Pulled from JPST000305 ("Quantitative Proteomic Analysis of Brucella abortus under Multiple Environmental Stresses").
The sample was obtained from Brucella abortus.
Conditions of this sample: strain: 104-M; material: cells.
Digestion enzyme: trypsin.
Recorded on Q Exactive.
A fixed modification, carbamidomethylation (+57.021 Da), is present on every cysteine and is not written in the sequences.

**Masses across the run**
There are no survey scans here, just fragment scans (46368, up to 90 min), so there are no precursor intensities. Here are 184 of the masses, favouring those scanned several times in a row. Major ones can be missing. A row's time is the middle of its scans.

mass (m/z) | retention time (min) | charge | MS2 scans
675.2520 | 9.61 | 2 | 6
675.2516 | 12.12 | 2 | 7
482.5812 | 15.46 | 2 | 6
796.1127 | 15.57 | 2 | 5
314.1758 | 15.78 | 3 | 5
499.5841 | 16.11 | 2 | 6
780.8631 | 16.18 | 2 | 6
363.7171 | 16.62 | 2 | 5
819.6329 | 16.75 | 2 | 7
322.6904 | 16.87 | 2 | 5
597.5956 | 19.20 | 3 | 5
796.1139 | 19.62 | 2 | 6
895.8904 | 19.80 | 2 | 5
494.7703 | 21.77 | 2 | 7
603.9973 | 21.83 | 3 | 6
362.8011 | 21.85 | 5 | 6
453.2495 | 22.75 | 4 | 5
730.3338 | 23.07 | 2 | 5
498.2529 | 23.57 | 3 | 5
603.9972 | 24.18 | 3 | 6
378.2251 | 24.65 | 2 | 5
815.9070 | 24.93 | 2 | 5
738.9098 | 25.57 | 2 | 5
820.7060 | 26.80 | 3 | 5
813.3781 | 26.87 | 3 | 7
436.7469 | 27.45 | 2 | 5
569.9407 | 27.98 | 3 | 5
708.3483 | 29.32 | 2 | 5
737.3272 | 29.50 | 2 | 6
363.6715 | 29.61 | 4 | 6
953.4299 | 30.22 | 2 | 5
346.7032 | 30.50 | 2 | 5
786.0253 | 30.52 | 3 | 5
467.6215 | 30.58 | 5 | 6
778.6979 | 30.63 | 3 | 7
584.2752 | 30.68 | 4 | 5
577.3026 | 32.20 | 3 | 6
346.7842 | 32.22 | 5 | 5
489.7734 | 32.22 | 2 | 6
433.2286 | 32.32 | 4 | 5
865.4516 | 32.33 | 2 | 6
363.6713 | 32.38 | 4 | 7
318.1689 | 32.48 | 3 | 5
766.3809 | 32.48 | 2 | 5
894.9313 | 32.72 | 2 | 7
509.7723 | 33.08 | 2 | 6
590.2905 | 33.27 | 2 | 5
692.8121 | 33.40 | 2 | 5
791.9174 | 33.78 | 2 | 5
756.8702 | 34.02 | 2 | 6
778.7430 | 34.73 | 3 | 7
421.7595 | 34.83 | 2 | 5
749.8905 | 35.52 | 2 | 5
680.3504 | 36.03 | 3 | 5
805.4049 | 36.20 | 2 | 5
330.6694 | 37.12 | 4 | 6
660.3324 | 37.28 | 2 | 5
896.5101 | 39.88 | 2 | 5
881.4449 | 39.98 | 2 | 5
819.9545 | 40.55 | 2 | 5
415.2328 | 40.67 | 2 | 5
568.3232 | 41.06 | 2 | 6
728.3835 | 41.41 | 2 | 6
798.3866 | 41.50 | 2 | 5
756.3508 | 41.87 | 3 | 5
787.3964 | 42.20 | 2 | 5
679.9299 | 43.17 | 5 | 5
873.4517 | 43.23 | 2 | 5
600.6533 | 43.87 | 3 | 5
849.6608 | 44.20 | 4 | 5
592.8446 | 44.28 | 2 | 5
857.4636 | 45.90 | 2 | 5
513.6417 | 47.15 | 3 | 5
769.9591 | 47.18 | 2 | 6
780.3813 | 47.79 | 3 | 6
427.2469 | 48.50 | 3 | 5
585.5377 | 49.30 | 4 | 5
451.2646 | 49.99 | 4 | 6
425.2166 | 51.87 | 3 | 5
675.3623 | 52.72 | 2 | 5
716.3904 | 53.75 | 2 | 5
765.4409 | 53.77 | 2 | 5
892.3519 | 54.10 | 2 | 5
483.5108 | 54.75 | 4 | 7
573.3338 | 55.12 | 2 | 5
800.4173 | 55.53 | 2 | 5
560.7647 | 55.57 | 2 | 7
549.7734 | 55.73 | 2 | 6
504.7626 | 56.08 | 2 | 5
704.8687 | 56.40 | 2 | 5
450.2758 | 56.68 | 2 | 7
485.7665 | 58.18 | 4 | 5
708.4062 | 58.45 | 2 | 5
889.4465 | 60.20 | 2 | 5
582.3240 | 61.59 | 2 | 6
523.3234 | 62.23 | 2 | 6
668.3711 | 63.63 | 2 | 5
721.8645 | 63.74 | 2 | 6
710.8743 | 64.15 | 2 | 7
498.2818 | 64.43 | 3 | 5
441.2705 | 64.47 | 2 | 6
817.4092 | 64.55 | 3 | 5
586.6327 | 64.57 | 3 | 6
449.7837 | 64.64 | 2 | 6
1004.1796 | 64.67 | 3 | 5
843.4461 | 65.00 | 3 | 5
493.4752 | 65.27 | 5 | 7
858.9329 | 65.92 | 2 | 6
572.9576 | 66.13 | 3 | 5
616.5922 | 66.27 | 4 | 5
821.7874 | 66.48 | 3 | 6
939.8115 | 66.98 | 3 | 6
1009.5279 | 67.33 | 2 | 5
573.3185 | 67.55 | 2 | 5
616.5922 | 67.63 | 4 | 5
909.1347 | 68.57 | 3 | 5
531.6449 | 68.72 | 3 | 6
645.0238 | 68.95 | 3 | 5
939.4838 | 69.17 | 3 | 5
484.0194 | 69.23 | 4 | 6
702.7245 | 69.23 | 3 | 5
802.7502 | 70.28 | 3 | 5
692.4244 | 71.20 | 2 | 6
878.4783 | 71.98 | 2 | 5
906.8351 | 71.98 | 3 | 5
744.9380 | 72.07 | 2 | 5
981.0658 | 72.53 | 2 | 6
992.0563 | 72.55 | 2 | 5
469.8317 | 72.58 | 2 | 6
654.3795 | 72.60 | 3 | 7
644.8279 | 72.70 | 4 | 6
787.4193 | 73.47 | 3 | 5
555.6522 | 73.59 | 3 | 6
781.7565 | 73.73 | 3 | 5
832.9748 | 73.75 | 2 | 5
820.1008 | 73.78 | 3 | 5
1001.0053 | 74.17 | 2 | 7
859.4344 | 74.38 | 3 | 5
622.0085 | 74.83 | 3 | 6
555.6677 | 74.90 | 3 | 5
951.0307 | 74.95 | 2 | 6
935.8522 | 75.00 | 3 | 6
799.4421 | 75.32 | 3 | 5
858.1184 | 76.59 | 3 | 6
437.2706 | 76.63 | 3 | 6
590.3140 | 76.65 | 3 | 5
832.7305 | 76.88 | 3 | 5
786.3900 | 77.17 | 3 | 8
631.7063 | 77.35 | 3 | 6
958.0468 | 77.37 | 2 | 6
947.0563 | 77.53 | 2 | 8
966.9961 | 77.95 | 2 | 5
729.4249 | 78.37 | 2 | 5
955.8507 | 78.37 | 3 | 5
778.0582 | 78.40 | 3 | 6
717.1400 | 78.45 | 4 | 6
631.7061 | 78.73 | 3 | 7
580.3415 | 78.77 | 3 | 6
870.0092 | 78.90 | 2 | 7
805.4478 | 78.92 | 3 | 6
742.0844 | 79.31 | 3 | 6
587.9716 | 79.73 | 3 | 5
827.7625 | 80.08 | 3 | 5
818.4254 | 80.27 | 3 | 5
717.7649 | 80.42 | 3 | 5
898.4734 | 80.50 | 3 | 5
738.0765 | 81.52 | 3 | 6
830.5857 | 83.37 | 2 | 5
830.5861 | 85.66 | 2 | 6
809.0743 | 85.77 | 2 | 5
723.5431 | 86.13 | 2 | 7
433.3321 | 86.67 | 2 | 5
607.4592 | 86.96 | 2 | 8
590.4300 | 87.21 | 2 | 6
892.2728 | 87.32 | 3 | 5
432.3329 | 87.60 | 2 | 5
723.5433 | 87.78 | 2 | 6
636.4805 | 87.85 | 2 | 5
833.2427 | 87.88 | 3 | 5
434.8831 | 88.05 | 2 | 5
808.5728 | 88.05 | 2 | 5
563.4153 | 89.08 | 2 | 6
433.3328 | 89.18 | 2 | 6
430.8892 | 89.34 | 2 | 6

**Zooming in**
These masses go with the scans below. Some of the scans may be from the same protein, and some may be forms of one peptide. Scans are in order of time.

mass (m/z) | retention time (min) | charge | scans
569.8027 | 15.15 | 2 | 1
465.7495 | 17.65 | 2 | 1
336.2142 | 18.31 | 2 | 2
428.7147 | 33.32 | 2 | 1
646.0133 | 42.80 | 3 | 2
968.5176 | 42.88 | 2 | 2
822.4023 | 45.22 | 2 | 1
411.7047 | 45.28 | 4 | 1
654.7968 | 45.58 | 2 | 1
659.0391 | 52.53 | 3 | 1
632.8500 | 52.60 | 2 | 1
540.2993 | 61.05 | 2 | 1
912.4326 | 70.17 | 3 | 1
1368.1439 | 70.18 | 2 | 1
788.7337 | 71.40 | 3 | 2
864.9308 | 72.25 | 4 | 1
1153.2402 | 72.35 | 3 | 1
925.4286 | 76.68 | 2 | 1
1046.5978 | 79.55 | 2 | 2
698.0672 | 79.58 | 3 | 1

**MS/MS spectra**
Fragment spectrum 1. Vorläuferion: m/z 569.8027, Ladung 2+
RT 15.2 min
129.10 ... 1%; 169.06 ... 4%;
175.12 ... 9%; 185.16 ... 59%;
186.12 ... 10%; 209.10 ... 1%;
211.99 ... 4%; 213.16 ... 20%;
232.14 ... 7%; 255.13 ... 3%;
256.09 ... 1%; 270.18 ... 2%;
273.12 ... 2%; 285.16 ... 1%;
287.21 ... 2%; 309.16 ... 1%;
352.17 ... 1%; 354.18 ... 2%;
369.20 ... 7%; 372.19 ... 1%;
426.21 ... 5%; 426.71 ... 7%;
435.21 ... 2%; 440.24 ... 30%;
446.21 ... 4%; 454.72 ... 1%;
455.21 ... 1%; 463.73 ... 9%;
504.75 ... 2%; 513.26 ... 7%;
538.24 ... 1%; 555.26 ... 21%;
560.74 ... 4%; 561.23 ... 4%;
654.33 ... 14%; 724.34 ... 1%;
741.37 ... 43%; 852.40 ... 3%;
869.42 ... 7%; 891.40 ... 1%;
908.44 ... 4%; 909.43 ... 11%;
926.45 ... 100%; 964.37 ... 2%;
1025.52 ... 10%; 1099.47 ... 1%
Call: IVGQSVDAHGR
Estimated confidence: 99%
From: Glycine dehydrogenase (decarboxylating) (gcvP, P62920)
Identified fragments: y9 = 926.45 | a2 = 185.16 | y7 = 741.37 | y4 = 440.24 | y5 = 555.26 | b2 = 213.16 | y6 = 654.33 | y9-NH3 = 909.43 | y10 = 1025.52 | y9++ = 463.73 | y1 = 175.12 | y2 = 232.14 | y3 = 369.20 | y10++ = 513.26 | y8 = 869.42 | y8-NH3++ = 426.71 | y8-H2O++ = 426.21 | y9-H2O = 908.44 | y8-NH3 = 852.40 | b3 = 270.18 | y8++ = 435.21 | internal GQS = 273.12 | y10-NH3++ = 504.75 | y9-NH3++ = 455.21 | y7-NH3 = 724.34 | internal AH = 209.10 | y5-NH3 = 538.24 | internal VGQ = 285.16 | internal VGQS = 372.19 | y9-H2O++ = 454.72 | y3-NH3 = 352.17

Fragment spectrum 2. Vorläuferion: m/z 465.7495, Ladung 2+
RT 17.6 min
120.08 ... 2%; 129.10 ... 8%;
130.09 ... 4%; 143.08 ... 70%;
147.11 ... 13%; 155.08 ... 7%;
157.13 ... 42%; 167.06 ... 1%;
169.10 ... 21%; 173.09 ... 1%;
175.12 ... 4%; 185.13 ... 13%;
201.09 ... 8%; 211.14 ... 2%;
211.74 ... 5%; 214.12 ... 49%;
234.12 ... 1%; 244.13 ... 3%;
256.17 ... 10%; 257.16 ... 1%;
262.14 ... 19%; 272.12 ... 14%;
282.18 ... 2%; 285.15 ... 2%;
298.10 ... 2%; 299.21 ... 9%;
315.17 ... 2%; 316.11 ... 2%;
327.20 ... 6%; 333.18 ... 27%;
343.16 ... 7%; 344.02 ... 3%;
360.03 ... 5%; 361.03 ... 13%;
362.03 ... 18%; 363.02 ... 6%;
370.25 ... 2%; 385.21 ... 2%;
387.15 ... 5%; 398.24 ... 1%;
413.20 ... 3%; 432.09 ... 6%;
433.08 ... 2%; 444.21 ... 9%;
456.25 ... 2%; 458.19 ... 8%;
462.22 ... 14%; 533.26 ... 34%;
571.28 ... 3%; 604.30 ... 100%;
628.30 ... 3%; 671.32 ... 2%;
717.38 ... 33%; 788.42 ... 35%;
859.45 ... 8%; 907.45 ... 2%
Call: AAAIAAEADK
Estimated confidence: 99%
From: Glycine dehydrogenase (decarboxylating) (gcvP, P62920)
Identified fragments: y6 = 604.30 | b2 = 143.08 | b3 = 214.12 | internal AI-CO = 157.13 | y8 = 788.42 | y5 = 533.26 | y7 = 717.38 | y3 = 333.18 | y2 = 262.14 | y4 = 462.22 | internal AAE = 272.12 | y1 = 147.11 | internal AI = 185.13 | internal AAI = 256.17 | y4-H2O = 444.21 | a4 = 299.21 | y1-H2O = 129.10 | internal AE = 201.09 | y9 = 859.45 | internal AAEA = 343.16 | b4 = 327.20 | internal AEAD = 387.15 | y1-NH3 = 130.09 | y2-H2O = 244.13 | internal IAAE = 385.21 | y3-H2O = 315.17 | a5 = 370.25 | b5 = 398.24 | internal AE-CO = 173.09

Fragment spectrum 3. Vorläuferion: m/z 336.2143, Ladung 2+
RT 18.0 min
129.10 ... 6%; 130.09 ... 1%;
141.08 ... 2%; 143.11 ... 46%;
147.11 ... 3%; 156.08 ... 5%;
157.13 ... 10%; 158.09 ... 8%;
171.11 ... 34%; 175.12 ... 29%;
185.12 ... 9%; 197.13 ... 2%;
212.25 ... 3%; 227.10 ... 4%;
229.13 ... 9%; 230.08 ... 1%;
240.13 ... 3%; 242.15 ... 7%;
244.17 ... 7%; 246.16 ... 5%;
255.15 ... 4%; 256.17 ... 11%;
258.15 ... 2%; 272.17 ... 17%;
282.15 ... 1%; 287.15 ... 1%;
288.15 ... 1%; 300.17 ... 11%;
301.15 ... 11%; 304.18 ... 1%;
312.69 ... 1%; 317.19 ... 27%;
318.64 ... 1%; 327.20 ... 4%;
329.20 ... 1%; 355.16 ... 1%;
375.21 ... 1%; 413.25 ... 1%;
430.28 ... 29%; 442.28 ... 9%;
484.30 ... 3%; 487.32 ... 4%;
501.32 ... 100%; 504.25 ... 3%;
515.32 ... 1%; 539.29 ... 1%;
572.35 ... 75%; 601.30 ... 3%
Call: VAALAAR
Estimated confidence: 99%
From: Glycine dehydrogenase (decarboxylating) (gcvP, P62920)
Identified fragments: y5 = 501.32 | y6 = 572.35 | b2 = 171.11 | y4 = 430.28 | y1 = 175.12 | y3 = 317.19 | y3-NH3 = 300.17 | internal AAL = 256.17 | y2-NH3 = 229.13 | y1-NH3 = 158.09 | b3 = 242.15 | y2 = 246.16 | internal AALA = 327.20 | y4-NH3 = 413.25

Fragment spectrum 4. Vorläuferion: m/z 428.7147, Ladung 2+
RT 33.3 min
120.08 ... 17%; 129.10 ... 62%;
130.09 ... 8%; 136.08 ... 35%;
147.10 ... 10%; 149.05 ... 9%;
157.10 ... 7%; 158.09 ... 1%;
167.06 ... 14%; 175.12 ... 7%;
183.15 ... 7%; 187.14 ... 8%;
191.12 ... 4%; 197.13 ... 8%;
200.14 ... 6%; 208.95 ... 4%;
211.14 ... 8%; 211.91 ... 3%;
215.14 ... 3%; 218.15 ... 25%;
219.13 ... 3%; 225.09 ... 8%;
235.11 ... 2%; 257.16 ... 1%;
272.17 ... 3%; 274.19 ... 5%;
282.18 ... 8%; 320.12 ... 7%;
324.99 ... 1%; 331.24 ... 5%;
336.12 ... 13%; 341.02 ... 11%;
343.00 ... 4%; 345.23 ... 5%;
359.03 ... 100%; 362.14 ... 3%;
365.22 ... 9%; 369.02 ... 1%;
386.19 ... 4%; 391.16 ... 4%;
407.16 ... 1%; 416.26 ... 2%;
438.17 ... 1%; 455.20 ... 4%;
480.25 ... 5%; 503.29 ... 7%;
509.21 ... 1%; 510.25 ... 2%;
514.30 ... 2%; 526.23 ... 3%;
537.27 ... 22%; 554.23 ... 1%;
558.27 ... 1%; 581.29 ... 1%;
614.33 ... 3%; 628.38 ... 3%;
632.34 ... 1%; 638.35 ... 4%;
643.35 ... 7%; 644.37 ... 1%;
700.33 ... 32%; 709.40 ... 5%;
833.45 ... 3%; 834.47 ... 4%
Call: GVYGDFAK
Estimated confidence: 99%
From: Glycine dehydrogenase (decarboxylating) (gcvP, P62920)
Identified fragments: a2 = 129.10 | Y immonium = 136.08 | y6 = 700.33 | y2 = 218.15 | y5 = 537.27 | F immonium = 120.08 | internal YGD = 336.12 | y3 = 365.22 | internal GDF = 320.12 | y2-H2O = 200.14 | y4 = 480.25 | internal GDFA = 391.16

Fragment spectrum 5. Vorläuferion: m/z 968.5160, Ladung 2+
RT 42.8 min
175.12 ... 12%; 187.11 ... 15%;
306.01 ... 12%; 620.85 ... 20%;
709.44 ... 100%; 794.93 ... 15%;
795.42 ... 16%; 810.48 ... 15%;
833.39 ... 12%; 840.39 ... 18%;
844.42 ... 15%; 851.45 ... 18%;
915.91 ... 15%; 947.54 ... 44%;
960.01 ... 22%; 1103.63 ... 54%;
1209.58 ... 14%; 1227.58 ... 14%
Call: SFIGAGYHGVHTPPVIQR
Estimated confidence: 90%
From: Glycine dehydrogenase (decarboxylating) (gcvP, P62920)
Identified fragments: y6 = 709.44 | y10 = 1103.63 | y8 = 947.54 | precursor-NH3++ = 960.01 | y11++ = 620.85 | y16++ = 851.45 | y15++ isotope = 795.42 | y7 = 810.48 | y15++ = 794.93 | b12-H2O = 1209.58 | b12 = 1227.58 | b8 = 833.39 | y1 = 175.12

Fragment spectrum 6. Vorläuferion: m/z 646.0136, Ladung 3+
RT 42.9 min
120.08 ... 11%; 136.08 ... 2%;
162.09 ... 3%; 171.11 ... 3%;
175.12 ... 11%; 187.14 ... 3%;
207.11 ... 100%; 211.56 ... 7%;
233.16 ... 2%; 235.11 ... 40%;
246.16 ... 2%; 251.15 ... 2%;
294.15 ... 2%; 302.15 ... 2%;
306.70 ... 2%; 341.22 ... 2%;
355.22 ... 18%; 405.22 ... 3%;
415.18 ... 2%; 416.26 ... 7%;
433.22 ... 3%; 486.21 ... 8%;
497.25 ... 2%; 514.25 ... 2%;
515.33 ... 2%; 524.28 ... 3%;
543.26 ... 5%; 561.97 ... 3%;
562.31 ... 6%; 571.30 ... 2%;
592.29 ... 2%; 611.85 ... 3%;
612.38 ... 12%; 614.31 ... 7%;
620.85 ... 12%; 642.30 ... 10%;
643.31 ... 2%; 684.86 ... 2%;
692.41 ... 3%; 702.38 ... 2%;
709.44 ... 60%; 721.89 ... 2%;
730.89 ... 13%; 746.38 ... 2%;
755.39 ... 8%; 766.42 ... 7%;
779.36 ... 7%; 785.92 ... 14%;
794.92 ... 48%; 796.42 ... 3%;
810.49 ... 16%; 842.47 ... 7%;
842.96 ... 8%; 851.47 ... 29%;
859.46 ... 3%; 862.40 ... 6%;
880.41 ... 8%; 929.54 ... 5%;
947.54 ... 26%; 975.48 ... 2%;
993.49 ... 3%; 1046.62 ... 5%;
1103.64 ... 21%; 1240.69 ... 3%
The same neutral mass as scan 5, at another charge and at about the same time. Shared peaks include that scan's y1, y6, y7, y8, y10, y11++, y15++ and y16++.
Call: SFIGAGYHGVHTPPVIQR
Estimated confidence: 99%
From: Glycine dehydrogenase (decarboxylating) (gcvP, P62920)
Identified fragments: a2 = 207.11 | y6 = 709.44 | y15++ = 794.92 | b2 = 235.11 | y16++ = 851.47 | y8 = 947.54 | y10 = 1103.64 | y6++ = 355.22 | y7 = 810.49 | y15-H2O++ = 785.92 | y13++ = 730.89 | y5 = 612.38 | y11++ = 620.85 | F immonium = 120.08 | y1 = 175.12 | y16-H2O++ isotope = 842.96 | y14++ = 766.42 | y3 = 416.26 | y16-H2O++ = 842.47 | y8-H2O = 929.54 | y9 = 1046.62 | internal HTPP = 433.22 | y11 = 1240.69 | internal IG = 171.11 | y11-H2O++ = 611.85 | b4 = 405.22 | y6-NH3 = 692.41 | y5++ = 306.70 | internal VIQ = 341.22 | Y immonium = 136.08 | y4 = 515.33 | internal GYHG = 415.18 | y12++ = 702.38 | y13-H2O++ = 721.89 | internal HGV = 294.15

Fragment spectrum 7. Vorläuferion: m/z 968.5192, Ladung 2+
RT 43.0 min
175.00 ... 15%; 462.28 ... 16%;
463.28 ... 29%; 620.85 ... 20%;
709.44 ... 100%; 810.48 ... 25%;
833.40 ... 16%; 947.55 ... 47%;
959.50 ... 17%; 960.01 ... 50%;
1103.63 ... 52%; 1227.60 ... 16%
The same neutral mass as scan 6, at another charge and at about the same time. Shared peaks include that scan's y6, y7, y8, y10 and y11++.
Call: SFIGAGYHGVHTPPVIQR
Estimated confidence: 90%
From: Glycine dehydrogenase (decarboxylating) (gcvP, P62920)
Identified fragments: y6 = 709.44 | y10 = 1103.63 | precursor-NH3++ = 960.01 | y8 = 947.55 | y7 = 810.48 | y11++ = 620.85 | precursor-H2O++ = 959.50 | b8 = 833.40 | b12 = 1227.60

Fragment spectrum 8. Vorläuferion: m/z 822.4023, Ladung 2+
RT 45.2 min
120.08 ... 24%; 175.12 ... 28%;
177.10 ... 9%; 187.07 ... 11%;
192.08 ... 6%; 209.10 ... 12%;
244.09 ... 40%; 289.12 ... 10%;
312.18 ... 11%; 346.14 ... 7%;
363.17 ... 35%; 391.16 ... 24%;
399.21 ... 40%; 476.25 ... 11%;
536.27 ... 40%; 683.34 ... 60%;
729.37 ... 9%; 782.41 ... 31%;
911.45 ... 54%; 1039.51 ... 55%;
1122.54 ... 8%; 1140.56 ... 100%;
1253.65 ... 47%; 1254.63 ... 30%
Call: GEGFLTQEVFHSHR
Estimated confidence: 99%
From: Glycine dehydrogenase (decarboxylating) (gcvP, P62920)
Identified fragments: y9 = 1140.56 | y5 = 683.34 | y8 = 1039.51 | y7 = 911.45 | y10 = 1253.65 | y3 = 399.21 | b3 = 244.09 | y4 = 536.27 | a4 = 363.17 | y6 = 782.41 | y1 = 175.12 | b4 = 391.16 | F immonium = 120.08 | b2 = 187.07 | y2 = 312.18 | y12++ = 729.37 | y9-H2O = 1122.54

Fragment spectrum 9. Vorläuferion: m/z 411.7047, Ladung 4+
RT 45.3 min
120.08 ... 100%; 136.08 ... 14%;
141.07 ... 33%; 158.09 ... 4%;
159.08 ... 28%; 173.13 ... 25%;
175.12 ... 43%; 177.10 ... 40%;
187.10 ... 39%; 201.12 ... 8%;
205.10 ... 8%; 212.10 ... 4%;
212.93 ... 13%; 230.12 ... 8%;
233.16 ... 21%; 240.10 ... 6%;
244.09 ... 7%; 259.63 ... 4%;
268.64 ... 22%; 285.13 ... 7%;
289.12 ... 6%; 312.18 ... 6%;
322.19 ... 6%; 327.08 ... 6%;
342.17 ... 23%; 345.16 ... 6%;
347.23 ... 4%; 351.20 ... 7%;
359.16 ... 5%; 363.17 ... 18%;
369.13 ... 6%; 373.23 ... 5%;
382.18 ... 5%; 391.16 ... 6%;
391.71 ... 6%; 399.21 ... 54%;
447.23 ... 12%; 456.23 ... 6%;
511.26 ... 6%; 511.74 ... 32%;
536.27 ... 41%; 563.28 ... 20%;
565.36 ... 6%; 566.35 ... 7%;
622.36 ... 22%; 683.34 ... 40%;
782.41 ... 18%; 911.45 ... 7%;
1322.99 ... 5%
The same neutral mass as scan 8, at another charge and at about the same time. Shared peaks include that scan's b4, y1, y2, y3, y4, y5, y6 and y7.
Call: GEGFLTQEVFHSHR
Estimated confidence: 99%
From: Glycine dehydrogenase (decarboxylating) (gcvP, P62920)
Identified fragments: F immonium = 120.08 | y3 = 399.21 | y1 = 175.12 | y4 = 536.27 | internal GF-CO = 177.10 | y5 = 683.34 | y8-NH3++ = 511.74 | a2 = 159.08 | y5++ = 342.17 | y4++ = 268.64 | a4 = 363.17 | y6 = 782.41 | y7-H2O++ = 447.23 | internal TQ = 230.12 | internal GF = 205.10 | y7 = 911.45 | internal FH = 285.13 | b3 = 244.09 | y6++ = 391.71 | y2 = 312.18 | y8-H2O++ = 511.26 | y7++ = 456.23 | b4 = 391.16 | internal TQE = 359.16 | y3-NH3 = 382.18 | y1-NH3 = 158.09 | y4-H2O++ = 259.63 | internal TQ-H2O = 212.10

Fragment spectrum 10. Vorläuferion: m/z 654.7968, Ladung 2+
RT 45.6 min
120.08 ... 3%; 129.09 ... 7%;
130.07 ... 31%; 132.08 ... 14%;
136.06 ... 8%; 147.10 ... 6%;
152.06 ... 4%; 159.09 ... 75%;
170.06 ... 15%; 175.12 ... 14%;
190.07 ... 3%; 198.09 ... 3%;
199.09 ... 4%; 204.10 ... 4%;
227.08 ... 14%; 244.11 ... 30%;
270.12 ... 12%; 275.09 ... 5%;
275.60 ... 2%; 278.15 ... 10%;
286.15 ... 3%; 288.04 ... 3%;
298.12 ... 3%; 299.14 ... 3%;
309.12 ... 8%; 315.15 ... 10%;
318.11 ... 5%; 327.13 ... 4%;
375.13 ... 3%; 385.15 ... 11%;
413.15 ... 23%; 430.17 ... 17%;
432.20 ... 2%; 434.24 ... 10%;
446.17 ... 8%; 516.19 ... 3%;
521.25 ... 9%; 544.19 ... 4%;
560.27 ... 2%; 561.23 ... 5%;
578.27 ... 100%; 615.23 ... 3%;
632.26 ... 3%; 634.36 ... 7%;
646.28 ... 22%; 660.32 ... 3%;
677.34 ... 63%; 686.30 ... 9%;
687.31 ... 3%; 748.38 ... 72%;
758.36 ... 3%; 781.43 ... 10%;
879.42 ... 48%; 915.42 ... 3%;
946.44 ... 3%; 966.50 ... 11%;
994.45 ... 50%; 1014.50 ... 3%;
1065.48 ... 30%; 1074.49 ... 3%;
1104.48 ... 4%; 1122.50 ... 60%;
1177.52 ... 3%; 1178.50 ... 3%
Call: WGADMAVGSMQR
Estimated confidence: 99%
From: Glycine dehydrogenase (decarboxylating) (gcvP, P62920)
Identified fragments: y5 = 578.27 | W immonium = 159.09 | y7 = 748.38 | y6 = 677.34 | y11 = 1122.50 | y9 = 994.45 | y8 = 879.42 | b2 = 244.11 | y10 = 1065.48 | precursor-NH3++ = 646.28 | b4 = 430.17 | y1 = 175.12 | b3 = 315.15 | y4 = 521.25 | internal ADM = 318.11 | y11-H2O = 1104.48 | b6 = 632.26 | internal GADM = 375.13 | y2-NH3 = 286.15 | y6-NH3 = 660.32 | y5-H2O = 560.27

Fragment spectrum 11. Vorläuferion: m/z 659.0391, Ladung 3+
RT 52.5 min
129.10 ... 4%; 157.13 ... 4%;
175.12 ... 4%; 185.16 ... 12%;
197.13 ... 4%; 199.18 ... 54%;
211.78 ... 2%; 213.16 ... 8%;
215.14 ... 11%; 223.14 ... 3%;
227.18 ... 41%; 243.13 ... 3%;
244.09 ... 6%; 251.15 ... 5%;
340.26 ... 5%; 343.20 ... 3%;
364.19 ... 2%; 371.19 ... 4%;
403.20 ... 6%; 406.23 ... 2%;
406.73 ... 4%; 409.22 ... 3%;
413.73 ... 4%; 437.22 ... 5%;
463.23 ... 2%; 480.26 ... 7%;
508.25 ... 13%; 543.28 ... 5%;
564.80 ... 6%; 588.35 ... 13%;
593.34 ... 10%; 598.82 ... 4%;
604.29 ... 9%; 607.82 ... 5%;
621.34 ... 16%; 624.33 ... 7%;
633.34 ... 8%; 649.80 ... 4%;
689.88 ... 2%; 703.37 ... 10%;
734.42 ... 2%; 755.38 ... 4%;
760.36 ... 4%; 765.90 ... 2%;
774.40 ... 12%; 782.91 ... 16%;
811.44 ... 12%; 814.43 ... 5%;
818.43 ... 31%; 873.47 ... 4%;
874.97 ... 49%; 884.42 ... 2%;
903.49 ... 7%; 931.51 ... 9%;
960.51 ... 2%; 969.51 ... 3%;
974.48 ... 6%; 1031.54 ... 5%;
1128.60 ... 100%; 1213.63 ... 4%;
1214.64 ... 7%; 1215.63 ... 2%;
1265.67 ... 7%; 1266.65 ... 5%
Call: ILLAGELHPQTVDVVNTR
Estimated confidence: 99%
From: Glycine dehydrogenase (decarboxylating) (gcvP, P62920)
Identified fragments: y10 = 1128.60 | a2 = 199.18 | y16++ = 874.97 | b2 = 227.18 | y15++ = 818.43 | y14++ = 782.91 | y5 = 588.35 | y14-NH3++ = 774.40 | internal EL-CO = 215.14 | y6 = 703.37 | y17++ = 931.51 | y11++ = 633.34 | y11-H2O++ = 624.33 | y8 = 903.49 | y11 = 1265.67 | y10++ = 564.80 | internal LH = 251.15 | internal GELH = 437.22 | y9 = 1031.54 | b3 = 340.26 | y1 = 175.12 | internal LAGE = 371.19 | internal EL = 243.13 | y12++ = 689.88

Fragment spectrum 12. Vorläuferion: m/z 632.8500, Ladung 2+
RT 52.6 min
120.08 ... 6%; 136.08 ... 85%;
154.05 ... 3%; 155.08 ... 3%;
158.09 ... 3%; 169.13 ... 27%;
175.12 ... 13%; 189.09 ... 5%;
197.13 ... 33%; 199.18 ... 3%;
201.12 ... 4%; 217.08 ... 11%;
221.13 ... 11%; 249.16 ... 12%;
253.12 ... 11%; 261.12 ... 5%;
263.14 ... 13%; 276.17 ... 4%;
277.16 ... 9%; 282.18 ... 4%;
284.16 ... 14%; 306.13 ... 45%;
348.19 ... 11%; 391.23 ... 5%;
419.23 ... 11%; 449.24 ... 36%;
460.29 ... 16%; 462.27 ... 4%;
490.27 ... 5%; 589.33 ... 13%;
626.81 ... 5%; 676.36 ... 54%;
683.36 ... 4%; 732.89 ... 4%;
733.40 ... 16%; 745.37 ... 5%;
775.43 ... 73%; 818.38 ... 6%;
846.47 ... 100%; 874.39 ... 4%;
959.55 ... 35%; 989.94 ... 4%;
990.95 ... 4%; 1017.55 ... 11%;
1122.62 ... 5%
Call: AAYLAVSEALTR
Estimated confidence: 99%
From: Glycine dehydrogenase (decarboxylating) (gcvP, P62920)
Identified fragments: y8 = 846.47 | Y immonium = 136.08 | y7 = 775.43 | b7 = 676.36 | y9 = 959.55 | y4 = 460.29 | y1 = 175.12 | b6 = 589.33 | internal YL-CO = 249.16 | b4 = 419.23 | internal SE = 217.08 | internal AYL = 348.19 | internal YL = 277.16 | y10 = 1122.62 | b5 = 490.27 | internal SE-CO = 189.09 | a4 = 391.23 | y2 = 276.17 | y1-NH3 = 158.09

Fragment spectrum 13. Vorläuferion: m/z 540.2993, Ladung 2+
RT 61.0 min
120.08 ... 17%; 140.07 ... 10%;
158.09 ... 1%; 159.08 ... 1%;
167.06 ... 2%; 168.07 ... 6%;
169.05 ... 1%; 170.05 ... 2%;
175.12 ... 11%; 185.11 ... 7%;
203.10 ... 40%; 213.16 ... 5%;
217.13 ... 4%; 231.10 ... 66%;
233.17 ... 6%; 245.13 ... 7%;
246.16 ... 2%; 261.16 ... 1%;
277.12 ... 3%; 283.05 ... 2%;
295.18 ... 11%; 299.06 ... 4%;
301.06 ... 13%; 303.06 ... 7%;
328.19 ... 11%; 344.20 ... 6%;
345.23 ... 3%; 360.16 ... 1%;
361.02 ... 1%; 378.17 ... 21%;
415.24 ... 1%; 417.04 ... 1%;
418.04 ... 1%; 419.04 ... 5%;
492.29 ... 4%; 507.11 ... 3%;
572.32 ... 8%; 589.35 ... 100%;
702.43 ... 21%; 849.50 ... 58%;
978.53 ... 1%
Call: TEFLPFVAR
Estimated confidence: 99%
From: Glycine dehydrogenase (decarboxylating) (gcvP, P62920)
Identified fragments: y5 = 589.35 | b2 = 231.10 | y7 = 849.50 | a2 = 203.10 | b3 = 378.17 | y6 = 702.43 | F immonium = 120.08 | y5++ = 295.18 | y1 = 175.12 | y5-NH3 = 572.32 | internal PF = 245.13 | internal PFV = 344.20 | internal FL-CO = 233.17 | y4 = 492.29 | internal PF-CO = 217.13 | y3 = 345.23 | internal EF = 277.12 | y2 = 246.16 | b3-H2O = 360.16 | internal PFVA = 415.24 | internal FL = 261.16 | y1-NH3 = 158.09

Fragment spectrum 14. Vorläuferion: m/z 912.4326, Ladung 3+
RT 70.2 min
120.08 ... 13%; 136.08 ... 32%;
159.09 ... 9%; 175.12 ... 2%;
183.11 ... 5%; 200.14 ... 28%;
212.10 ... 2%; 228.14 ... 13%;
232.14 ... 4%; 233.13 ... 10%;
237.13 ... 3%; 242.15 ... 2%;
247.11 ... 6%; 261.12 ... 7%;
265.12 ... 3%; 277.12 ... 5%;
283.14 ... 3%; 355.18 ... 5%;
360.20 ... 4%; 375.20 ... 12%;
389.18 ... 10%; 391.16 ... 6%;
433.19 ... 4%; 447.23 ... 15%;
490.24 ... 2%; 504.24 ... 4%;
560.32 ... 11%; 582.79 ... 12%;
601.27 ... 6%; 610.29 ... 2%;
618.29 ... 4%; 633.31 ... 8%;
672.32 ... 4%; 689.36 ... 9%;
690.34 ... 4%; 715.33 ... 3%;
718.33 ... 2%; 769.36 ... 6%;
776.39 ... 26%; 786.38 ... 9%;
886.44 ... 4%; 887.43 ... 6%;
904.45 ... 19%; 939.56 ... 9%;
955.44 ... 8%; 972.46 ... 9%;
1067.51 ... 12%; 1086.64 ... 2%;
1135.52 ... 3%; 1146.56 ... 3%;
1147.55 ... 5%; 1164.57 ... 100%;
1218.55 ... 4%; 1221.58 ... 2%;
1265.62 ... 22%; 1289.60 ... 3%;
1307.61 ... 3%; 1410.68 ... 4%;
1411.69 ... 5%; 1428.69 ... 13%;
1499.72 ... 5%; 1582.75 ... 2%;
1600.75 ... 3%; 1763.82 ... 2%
Call: NLFENPAWYTAYTPYQSEISQGR
Estimated confidence: 99%
From: Glycine dehydrogenase (decarboxylating) (gcvP, P62920)
Identified fragments: y10 = 1164.57 | Y immonium = 136.08 | a2 = 200.14 | y7 = 776.39 | y11 = 1265.62 | y8 = 904.45 | y4 = 447.23 | b2 = 228.14 | y12 = 1428.69 | F immonium = 120.08 | y10++ = 582.79 | y9 = 1067.51 | b3 = 375.20 | y5 = 560.32 | internal PY-CO = 233.13 | internal PYQ = 389.18 | b8 = 972.46 | W immonium = 159.09 | b7 = 786.38 | y6 = 689.36 | b8-NH3 = 955.44 | y11++ = 633.31 | internal PY = 261.12 | b5-NH3 = 601.27 | y8-NH3 = 887.43 | internal YT-H2O = 247.11 | b7-NH3 = 769.36 | internal FEN = 391.16 | internal PAW = 355.18 | internal FE = 277.12 | y12-H2O isotope = 1411.69 | y10-NH3 = 1147.55 | y13 = 1499.72 | b5 = 618.29 | b4 = 504.24 | y2 = 232.14 | y6-NH3 = 672.32 | y8-H2O = 886.44 | y12-H2O = 1410.68 | y3 = 360.20 | b10-H2O = 1218.55 | internal YT = 265.12 | b11-H2O = 1289.60 | y10-H2O = 1146.56 | y14 = 1600.75 | b9 = 1135.52 | internal YT-CO = 237.13 | b11 = 1307.61 | internal NPA = 283.14 | b6 = 715.33 | internal NP = 212.10 | y15 = 1763.82 | y1 = 175.12 | y14-H2O = 1582.75

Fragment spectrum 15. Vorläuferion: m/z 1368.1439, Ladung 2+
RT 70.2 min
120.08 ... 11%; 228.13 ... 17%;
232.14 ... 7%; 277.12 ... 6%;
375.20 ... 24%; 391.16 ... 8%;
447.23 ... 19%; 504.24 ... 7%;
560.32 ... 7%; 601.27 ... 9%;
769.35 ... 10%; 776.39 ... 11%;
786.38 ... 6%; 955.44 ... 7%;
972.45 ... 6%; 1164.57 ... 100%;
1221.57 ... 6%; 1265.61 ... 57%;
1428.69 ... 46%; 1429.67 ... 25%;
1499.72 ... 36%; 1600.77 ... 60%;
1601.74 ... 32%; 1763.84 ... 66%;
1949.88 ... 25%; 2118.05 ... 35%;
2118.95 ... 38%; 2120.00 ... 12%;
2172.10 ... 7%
The same neutral mass as scan 14, in a different charge state and at about the same time. Shared peaks include scan 14's y5, y7, y10, y11, y12, y13, y14 and y15.
Call: NLFENPAWYTAYTPYQSEISQGR
Estimated confidence: 99%
From: Glycine dehydrogenase (decarboxylating) (gcvP, P62920)
Identified fragments: y10 = 1164.57 | y15 = 1763.84 | y14 = 1600.77 | y11 = 1265.61 | y12 = 1428.69 | y13 = 1499.72 | y16 = 1949.88 | b3 = 375.20 | y4 = 447.23 | b2 = 228.13 | y7 = 776.39 | F immonium = 120.08 | b7-NH3 = 769.35 | b5-NH3 = 601.27 | internal FEN = 391.16 | b8-NH3 = 955.44 | y5 = 560.32 | b4 = 504.24 | y2 = 232.14 | b8 = 972.45 | b7 = 786.38 | internal FE = 277.12

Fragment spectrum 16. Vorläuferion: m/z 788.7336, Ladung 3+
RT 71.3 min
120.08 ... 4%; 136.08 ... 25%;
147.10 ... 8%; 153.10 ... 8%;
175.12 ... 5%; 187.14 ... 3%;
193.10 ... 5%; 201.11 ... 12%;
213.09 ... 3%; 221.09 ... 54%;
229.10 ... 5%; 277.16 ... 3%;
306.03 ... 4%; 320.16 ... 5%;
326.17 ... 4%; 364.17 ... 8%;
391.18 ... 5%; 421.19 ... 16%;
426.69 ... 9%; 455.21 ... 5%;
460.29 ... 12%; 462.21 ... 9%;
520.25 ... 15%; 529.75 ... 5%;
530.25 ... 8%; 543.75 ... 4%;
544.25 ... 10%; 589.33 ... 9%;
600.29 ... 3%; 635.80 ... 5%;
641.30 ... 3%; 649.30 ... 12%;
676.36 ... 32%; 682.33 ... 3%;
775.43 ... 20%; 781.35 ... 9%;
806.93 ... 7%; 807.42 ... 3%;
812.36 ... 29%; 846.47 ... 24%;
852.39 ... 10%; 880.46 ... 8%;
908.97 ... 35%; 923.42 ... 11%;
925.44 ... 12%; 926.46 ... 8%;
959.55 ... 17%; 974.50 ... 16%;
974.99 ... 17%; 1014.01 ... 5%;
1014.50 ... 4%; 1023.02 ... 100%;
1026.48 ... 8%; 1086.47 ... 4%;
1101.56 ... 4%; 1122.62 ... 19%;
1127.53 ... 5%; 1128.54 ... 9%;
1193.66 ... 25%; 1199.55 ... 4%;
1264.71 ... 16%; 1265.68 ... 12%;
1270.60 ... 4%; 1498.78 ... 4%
Compared with scan 12, the neutral mass is about 1099.49 Da heavier. The peaks in common include scan 12's y1, y4, y7, y8, y9 and y10.
Call: YGVPMGFGGPHAAYLAVSEALTR
Estimated confidence: 99%
From: Glycine dehydrogenase (decarboxylating) (gcvP, P62920)
Identified fragments: y20++ = 1023.02 | b2 = 221.09 | y18++ = 908.97 | y6 = 676.36 | y11 = 1193.66 | Y immonium = 136.08 | y8 = 846.47 | y7 = 775.43 | y10 = 1122.62 | y9 = 959.55 | internal PM-CO = 201.11 | y4 = 460.29 | y5 = 589.33 | y17++ = 880.46 | b5-H2O = 530.25 | y16++ = 806.93 | internal PM = 229.10 | a2 = 193.10 | y1 = 175.12 | y20-H2O++ = 1014.01 | b3 = 320.16 | y20-NH3++ = 1014.50 | F immonium = 120.08 | internal YL = 277.16

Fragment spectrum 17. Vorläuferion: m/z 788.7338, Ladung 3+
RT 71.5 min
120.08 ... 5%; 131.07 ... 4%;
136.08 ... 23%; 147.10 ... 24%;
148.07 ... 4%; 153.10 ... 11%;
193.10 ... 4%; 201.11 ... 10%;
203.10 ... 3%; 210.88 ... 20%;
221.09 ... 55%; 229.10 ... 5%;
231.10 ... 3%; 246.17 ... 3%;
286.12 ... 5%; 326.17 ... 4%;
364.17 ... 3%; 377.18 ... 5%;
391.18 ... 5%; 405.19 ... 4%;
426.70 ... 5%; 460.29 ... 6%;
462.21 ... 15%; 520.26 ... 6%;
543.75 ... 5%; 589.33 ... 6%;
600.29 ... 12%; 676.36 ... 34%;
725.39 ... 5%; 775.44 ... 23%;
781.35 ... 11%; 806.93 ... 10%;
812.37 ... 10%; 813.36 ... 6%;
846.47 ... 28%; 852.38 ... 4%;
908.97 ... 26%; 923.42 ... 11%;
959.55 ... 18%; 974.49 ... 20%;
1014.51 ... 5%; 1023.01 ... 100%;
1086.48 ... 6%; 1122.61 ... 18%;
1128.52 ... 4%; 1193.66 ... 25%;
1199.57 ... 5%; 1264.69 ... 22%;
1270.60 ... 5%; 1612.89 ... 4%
The same precursor as scan 16 and at about the same time. The peaks in common include scan 16's y7, y8, y9, y10, y11, y16++, y18++ and y20++.
Call: YGVPMGFGGPHAAYLAVSEALTR
Estimated confidence: 99%
From: Glycine dehydrogenase (decarboxylating) (gcvP, P62920)
Identified fragments: y20++ = 1023.01 | b2 = 221.09 | y6 = 676.36 | y8 = 846.47 | y18++ = 908.97 | y11 = 1193.66 | Y immonium = 136.08 | y7 = 775.44 | y12 = 1264.69 | y19++ = 974.49 | y9 = 959.55 | y10 = 1122.61 | internal PM-CO = 201.11 | y16++ = 806.93 | y5 = 589.33 | y4 = 460.29 | internal PMG = 286.12 | internal PM = 229.10 | y20-NH3++ = 1014.51 | F immonium = 120.08 | a2 = 193.10

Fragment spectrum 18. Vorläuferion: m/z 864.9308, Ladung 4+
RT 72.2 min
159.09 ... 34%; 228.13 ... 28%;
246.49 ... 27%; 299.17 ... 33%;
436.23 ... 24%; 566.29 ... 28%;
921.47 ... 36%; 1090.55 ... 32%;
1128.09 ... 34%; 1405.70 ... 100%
Call: LNAAAEMMPVSWNTVANLHPFAPAEQVQGYAK picked at isotope +1
Estimated confidence: 60%
Other contenders: none of these, 40%
From: Glycine dehydrogenase (decarboxylating) (gcvP, P62920), if the peptide is right
Identified fragments: y13 = 1405.70 | W immonium = 159.09 | b3 = 299.17 | y10 = 1090.55 | y5 = 566.29 | b2 = 228.13 | internal ANLH = 436.23

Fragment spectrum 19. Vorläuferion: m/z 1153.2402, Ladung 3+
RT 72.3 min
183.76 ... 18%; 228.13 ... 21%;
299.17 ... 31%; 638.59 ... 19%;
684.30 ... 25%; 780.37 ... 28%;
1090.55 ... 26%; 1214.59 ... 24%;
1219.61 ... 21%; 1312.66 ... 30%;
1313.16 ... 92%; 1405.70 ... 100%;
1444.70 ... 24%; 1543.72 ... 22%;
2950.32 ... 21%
Call: LNAAAEMMPVSWNTVANLHPFAPAEQVQGYAK picked at isotope +2
Estimated confidence: 60%
Other contenders: none of these, 40%
From: Glycine dehydrogenase (decarboxylating) (gcvP, P62920), if the peptide is right
Identified fragments: y13 = 1405.70 | y24++ isotope = 1313.16 | b3 = 299.17 | y24++ = 1312.66 | y10 = 1090.55 | b7-NH3 = 684.30 | y22++ = 1214.59 | y28++ = 1543.72 | b2 = 228.13

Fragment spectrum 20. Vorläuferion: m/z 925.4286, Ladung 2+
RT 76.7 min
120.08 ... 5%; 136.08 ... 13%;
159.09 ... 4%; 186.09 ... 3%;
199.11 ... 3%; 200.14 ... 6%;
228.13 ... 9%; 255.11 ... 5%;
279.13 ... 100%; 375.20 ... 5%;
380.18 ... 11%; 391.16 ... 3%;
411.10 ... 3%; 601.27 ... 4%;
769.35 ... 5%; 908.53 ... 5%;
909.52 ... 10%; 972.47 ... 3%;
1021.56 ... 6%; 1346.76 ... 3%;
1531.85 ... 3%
Against scan 15, the neutral mass is about 885.43 Da lighter. The peaks in common include that scan's b2, b3 and b8. Moved by the same mass: that scan's y10 to 279.13 (y2 here), y11 to 380.18 (y3 here).
Call: NLFENPAWYTAYTPY
Estimated confidence: 90%
From: Glycine dehydrogenase (decarboxylating) (gcvP, P62920)
Identified fragments: y2 = 279.13 | Y immonium = 136.08 | y3 = 380.18 | b2 = 228.13 | a2 = 200.14 | b3 = 375.20 | F immonium = 120.08 | b7-NH3 = 769.35 | b5-NH3 = 601.27 | W immonium = 159.09 | internal TP = 199.11 | b8 = 972.47 | internal FEN = 391.16

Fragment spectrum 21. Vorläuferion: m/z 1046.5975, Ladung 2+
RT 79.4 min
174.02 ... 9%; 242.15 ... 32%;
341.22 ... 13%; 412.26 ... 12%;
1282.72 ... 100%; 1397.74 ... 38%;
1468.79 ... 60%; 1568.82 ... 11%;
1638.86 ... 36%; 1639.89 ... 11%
Call: GALVIAVADPLALTIMEAPAR
Estimated confidence: 90%
From: Glycine dehydrogenase (decarboxylating) (gcvP, P62920)
Identified fragments: y12 = 1282.72 | y14 = 1468.79 | y13 = 1397.74 | y16 = 1638.86 | b3 = 242.15 | b4 = 341.22

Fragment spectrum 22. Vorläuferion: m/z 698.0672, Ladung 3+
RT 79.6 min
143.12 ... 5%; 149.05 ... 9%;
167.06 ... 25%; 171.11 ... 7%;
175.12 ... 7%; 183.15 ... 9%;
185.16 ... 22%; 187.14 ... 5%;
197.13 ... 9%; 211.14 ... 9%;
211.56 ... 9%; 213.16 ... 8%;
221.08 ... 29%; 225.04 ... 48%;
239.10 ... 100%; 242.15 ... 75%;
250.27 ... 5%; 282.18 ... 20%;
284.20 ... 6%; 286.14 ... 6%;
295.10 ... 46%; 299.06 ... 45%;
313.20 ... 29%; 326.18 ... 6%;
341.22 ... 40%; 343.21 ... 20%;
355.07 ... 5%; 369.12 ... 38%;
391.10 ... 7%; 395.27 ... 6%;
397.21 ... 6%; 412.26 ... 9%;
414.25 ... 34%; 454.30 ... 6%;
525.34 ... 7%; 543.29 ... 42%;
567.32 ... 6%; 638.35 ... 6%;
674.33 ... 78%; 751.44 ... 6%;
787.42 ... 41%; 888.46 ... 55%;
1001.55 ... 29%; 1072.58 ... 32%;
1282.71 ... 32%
The same neutral mass as scan 21, at another charge and at about the same time. The peaks in common include scan 21's b3, b4 and y12.
Call: GALVIAVADPLALTIMEAPAR
Estimated confidence: 99%
From: Glycine dehydrogenase (decarboxylating) (gcvP, P62920)
Identified fragments: y6 = 674.33 | b3 = 242.15 | y8 = 888.46 | y5 = 543.29 | y7 = 787.42 | b4 = 341.22 | y4 = 414.25 | y12 = 1282.71 | y10 = 1072.58 | y9 = 1001.55 | y3 = 343.21 | internal PLA = 282.18 | internal PL-CO = 183.15 | internal PL = 211.14 | internal LV = 213.16 | internal AV = 171.11 | b6 = 525.34 | y1 = 175.12 | internal ADPL = 397.21 | b5 = 454.30 | internal ALV = 284.20 | internal VAD = 286.14 | y3-NH3 = 326.18 | internal PLAL = 395.27 | internal AV-CO = 143.12

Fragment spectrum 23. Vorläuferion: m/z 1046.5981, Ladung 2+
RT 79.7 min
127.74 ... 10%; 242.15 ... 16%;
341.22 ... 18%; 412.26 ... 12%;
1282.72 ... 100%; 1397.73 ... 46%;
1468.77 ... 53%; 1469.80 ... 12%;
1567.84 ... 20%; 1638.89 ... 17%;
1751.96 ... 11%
The same precursor as scan 21 and at about the same time. Recurring here: scan 21's b3, b4, y12, y13, y14 and y16.
Call: GALVIAVADPLALTIMEAPAR
Estimated confidence: 90%
From: Glycine dehydrogenase (decarboxylating) (gcvP, P62920)
Identified fragments: y12 = 1282.72 | y14 = 1468.77 | y13 = 1397.73 | y15 = 1567.84 | b4 = 341.22 | y16 = 1638.89 | b3 = 242.15 | y17 = 1751.96

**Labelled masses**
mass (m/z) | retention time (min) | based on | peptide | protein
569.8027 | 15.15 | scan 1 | IVGQSVDAHGR | gcvP
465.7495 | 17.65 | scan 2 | AAAIAAEADK | gcvP
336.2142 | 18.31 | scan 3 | VAALAAR | gcvP
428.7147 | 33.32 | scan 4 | GVYGDFAK | gcvP
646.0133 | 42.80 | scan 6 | SFIGAGYHGVHTPPVIQR | gcvP
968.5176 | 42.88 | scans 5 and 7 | SFIGAGYHGVHTPPVIQR | gcvP
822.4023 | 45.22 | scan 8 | GEGFLTQEVFHSHR | gcvP
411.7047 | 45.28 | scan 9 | GEGFLTQEVFHSHR | gcvP
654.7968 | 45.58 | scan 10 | WGADMAVGSMQR | gcvP
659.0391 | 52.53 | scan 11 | ILLAGELHPQTVDVVNTR | gcvP
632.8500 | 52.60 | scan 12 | AAYLAVSEALTR | gcvP
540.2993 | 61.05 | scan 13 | TEFLPFVAR | gcvP
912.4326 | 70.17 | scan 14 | NLFENPAWYTAYTPYQSEISQGR | gcvP
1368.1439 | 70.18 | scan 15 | NLFENPAWYTAYTPYQSEISQGR | gcvP
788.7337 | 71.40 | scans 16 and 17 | YGVPMGFGGPHAAYLAVSEALTR | gcvP
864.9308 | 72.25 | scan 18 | LNAAAEMMPVSWNTVANLHPFAPAEQVQGYAK picked at isotope +1 (uncertain) | gcvP, if the peptide is right
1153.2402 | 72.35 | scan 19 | LNAAAEMMPVSWNTVANLHPFAPAEQVQGYAK picked at isotope +2 (uncertain) | gcvP, if the peptide is right
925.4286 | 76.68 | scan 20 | NLFENPAWYTAYTPY | gcvP
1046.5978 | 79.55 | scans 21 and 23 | GALVIAVADPLALTIMEAPAR | gcvP
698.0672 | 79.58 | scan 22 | GALVIAVADPLALTIMEAPAR | gcvP

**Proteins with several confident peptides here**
- Scans 1, 2, 3, 4, 5, 6, 7, 8, 9, 10, 11, 12, 13, 14, 15, 16, 17, 20, 21, 22 and 23: 14 peptides of Glycine dehydrogenase (decarboxylating) (gcvP, P62920). These scans cover residues 2-10, 76-116, 165-182, 212-219, 228-283, 289-299, 352-358, 387-396 and 447-460 of its 932 residues. Scans 18 and 19 may belong here too.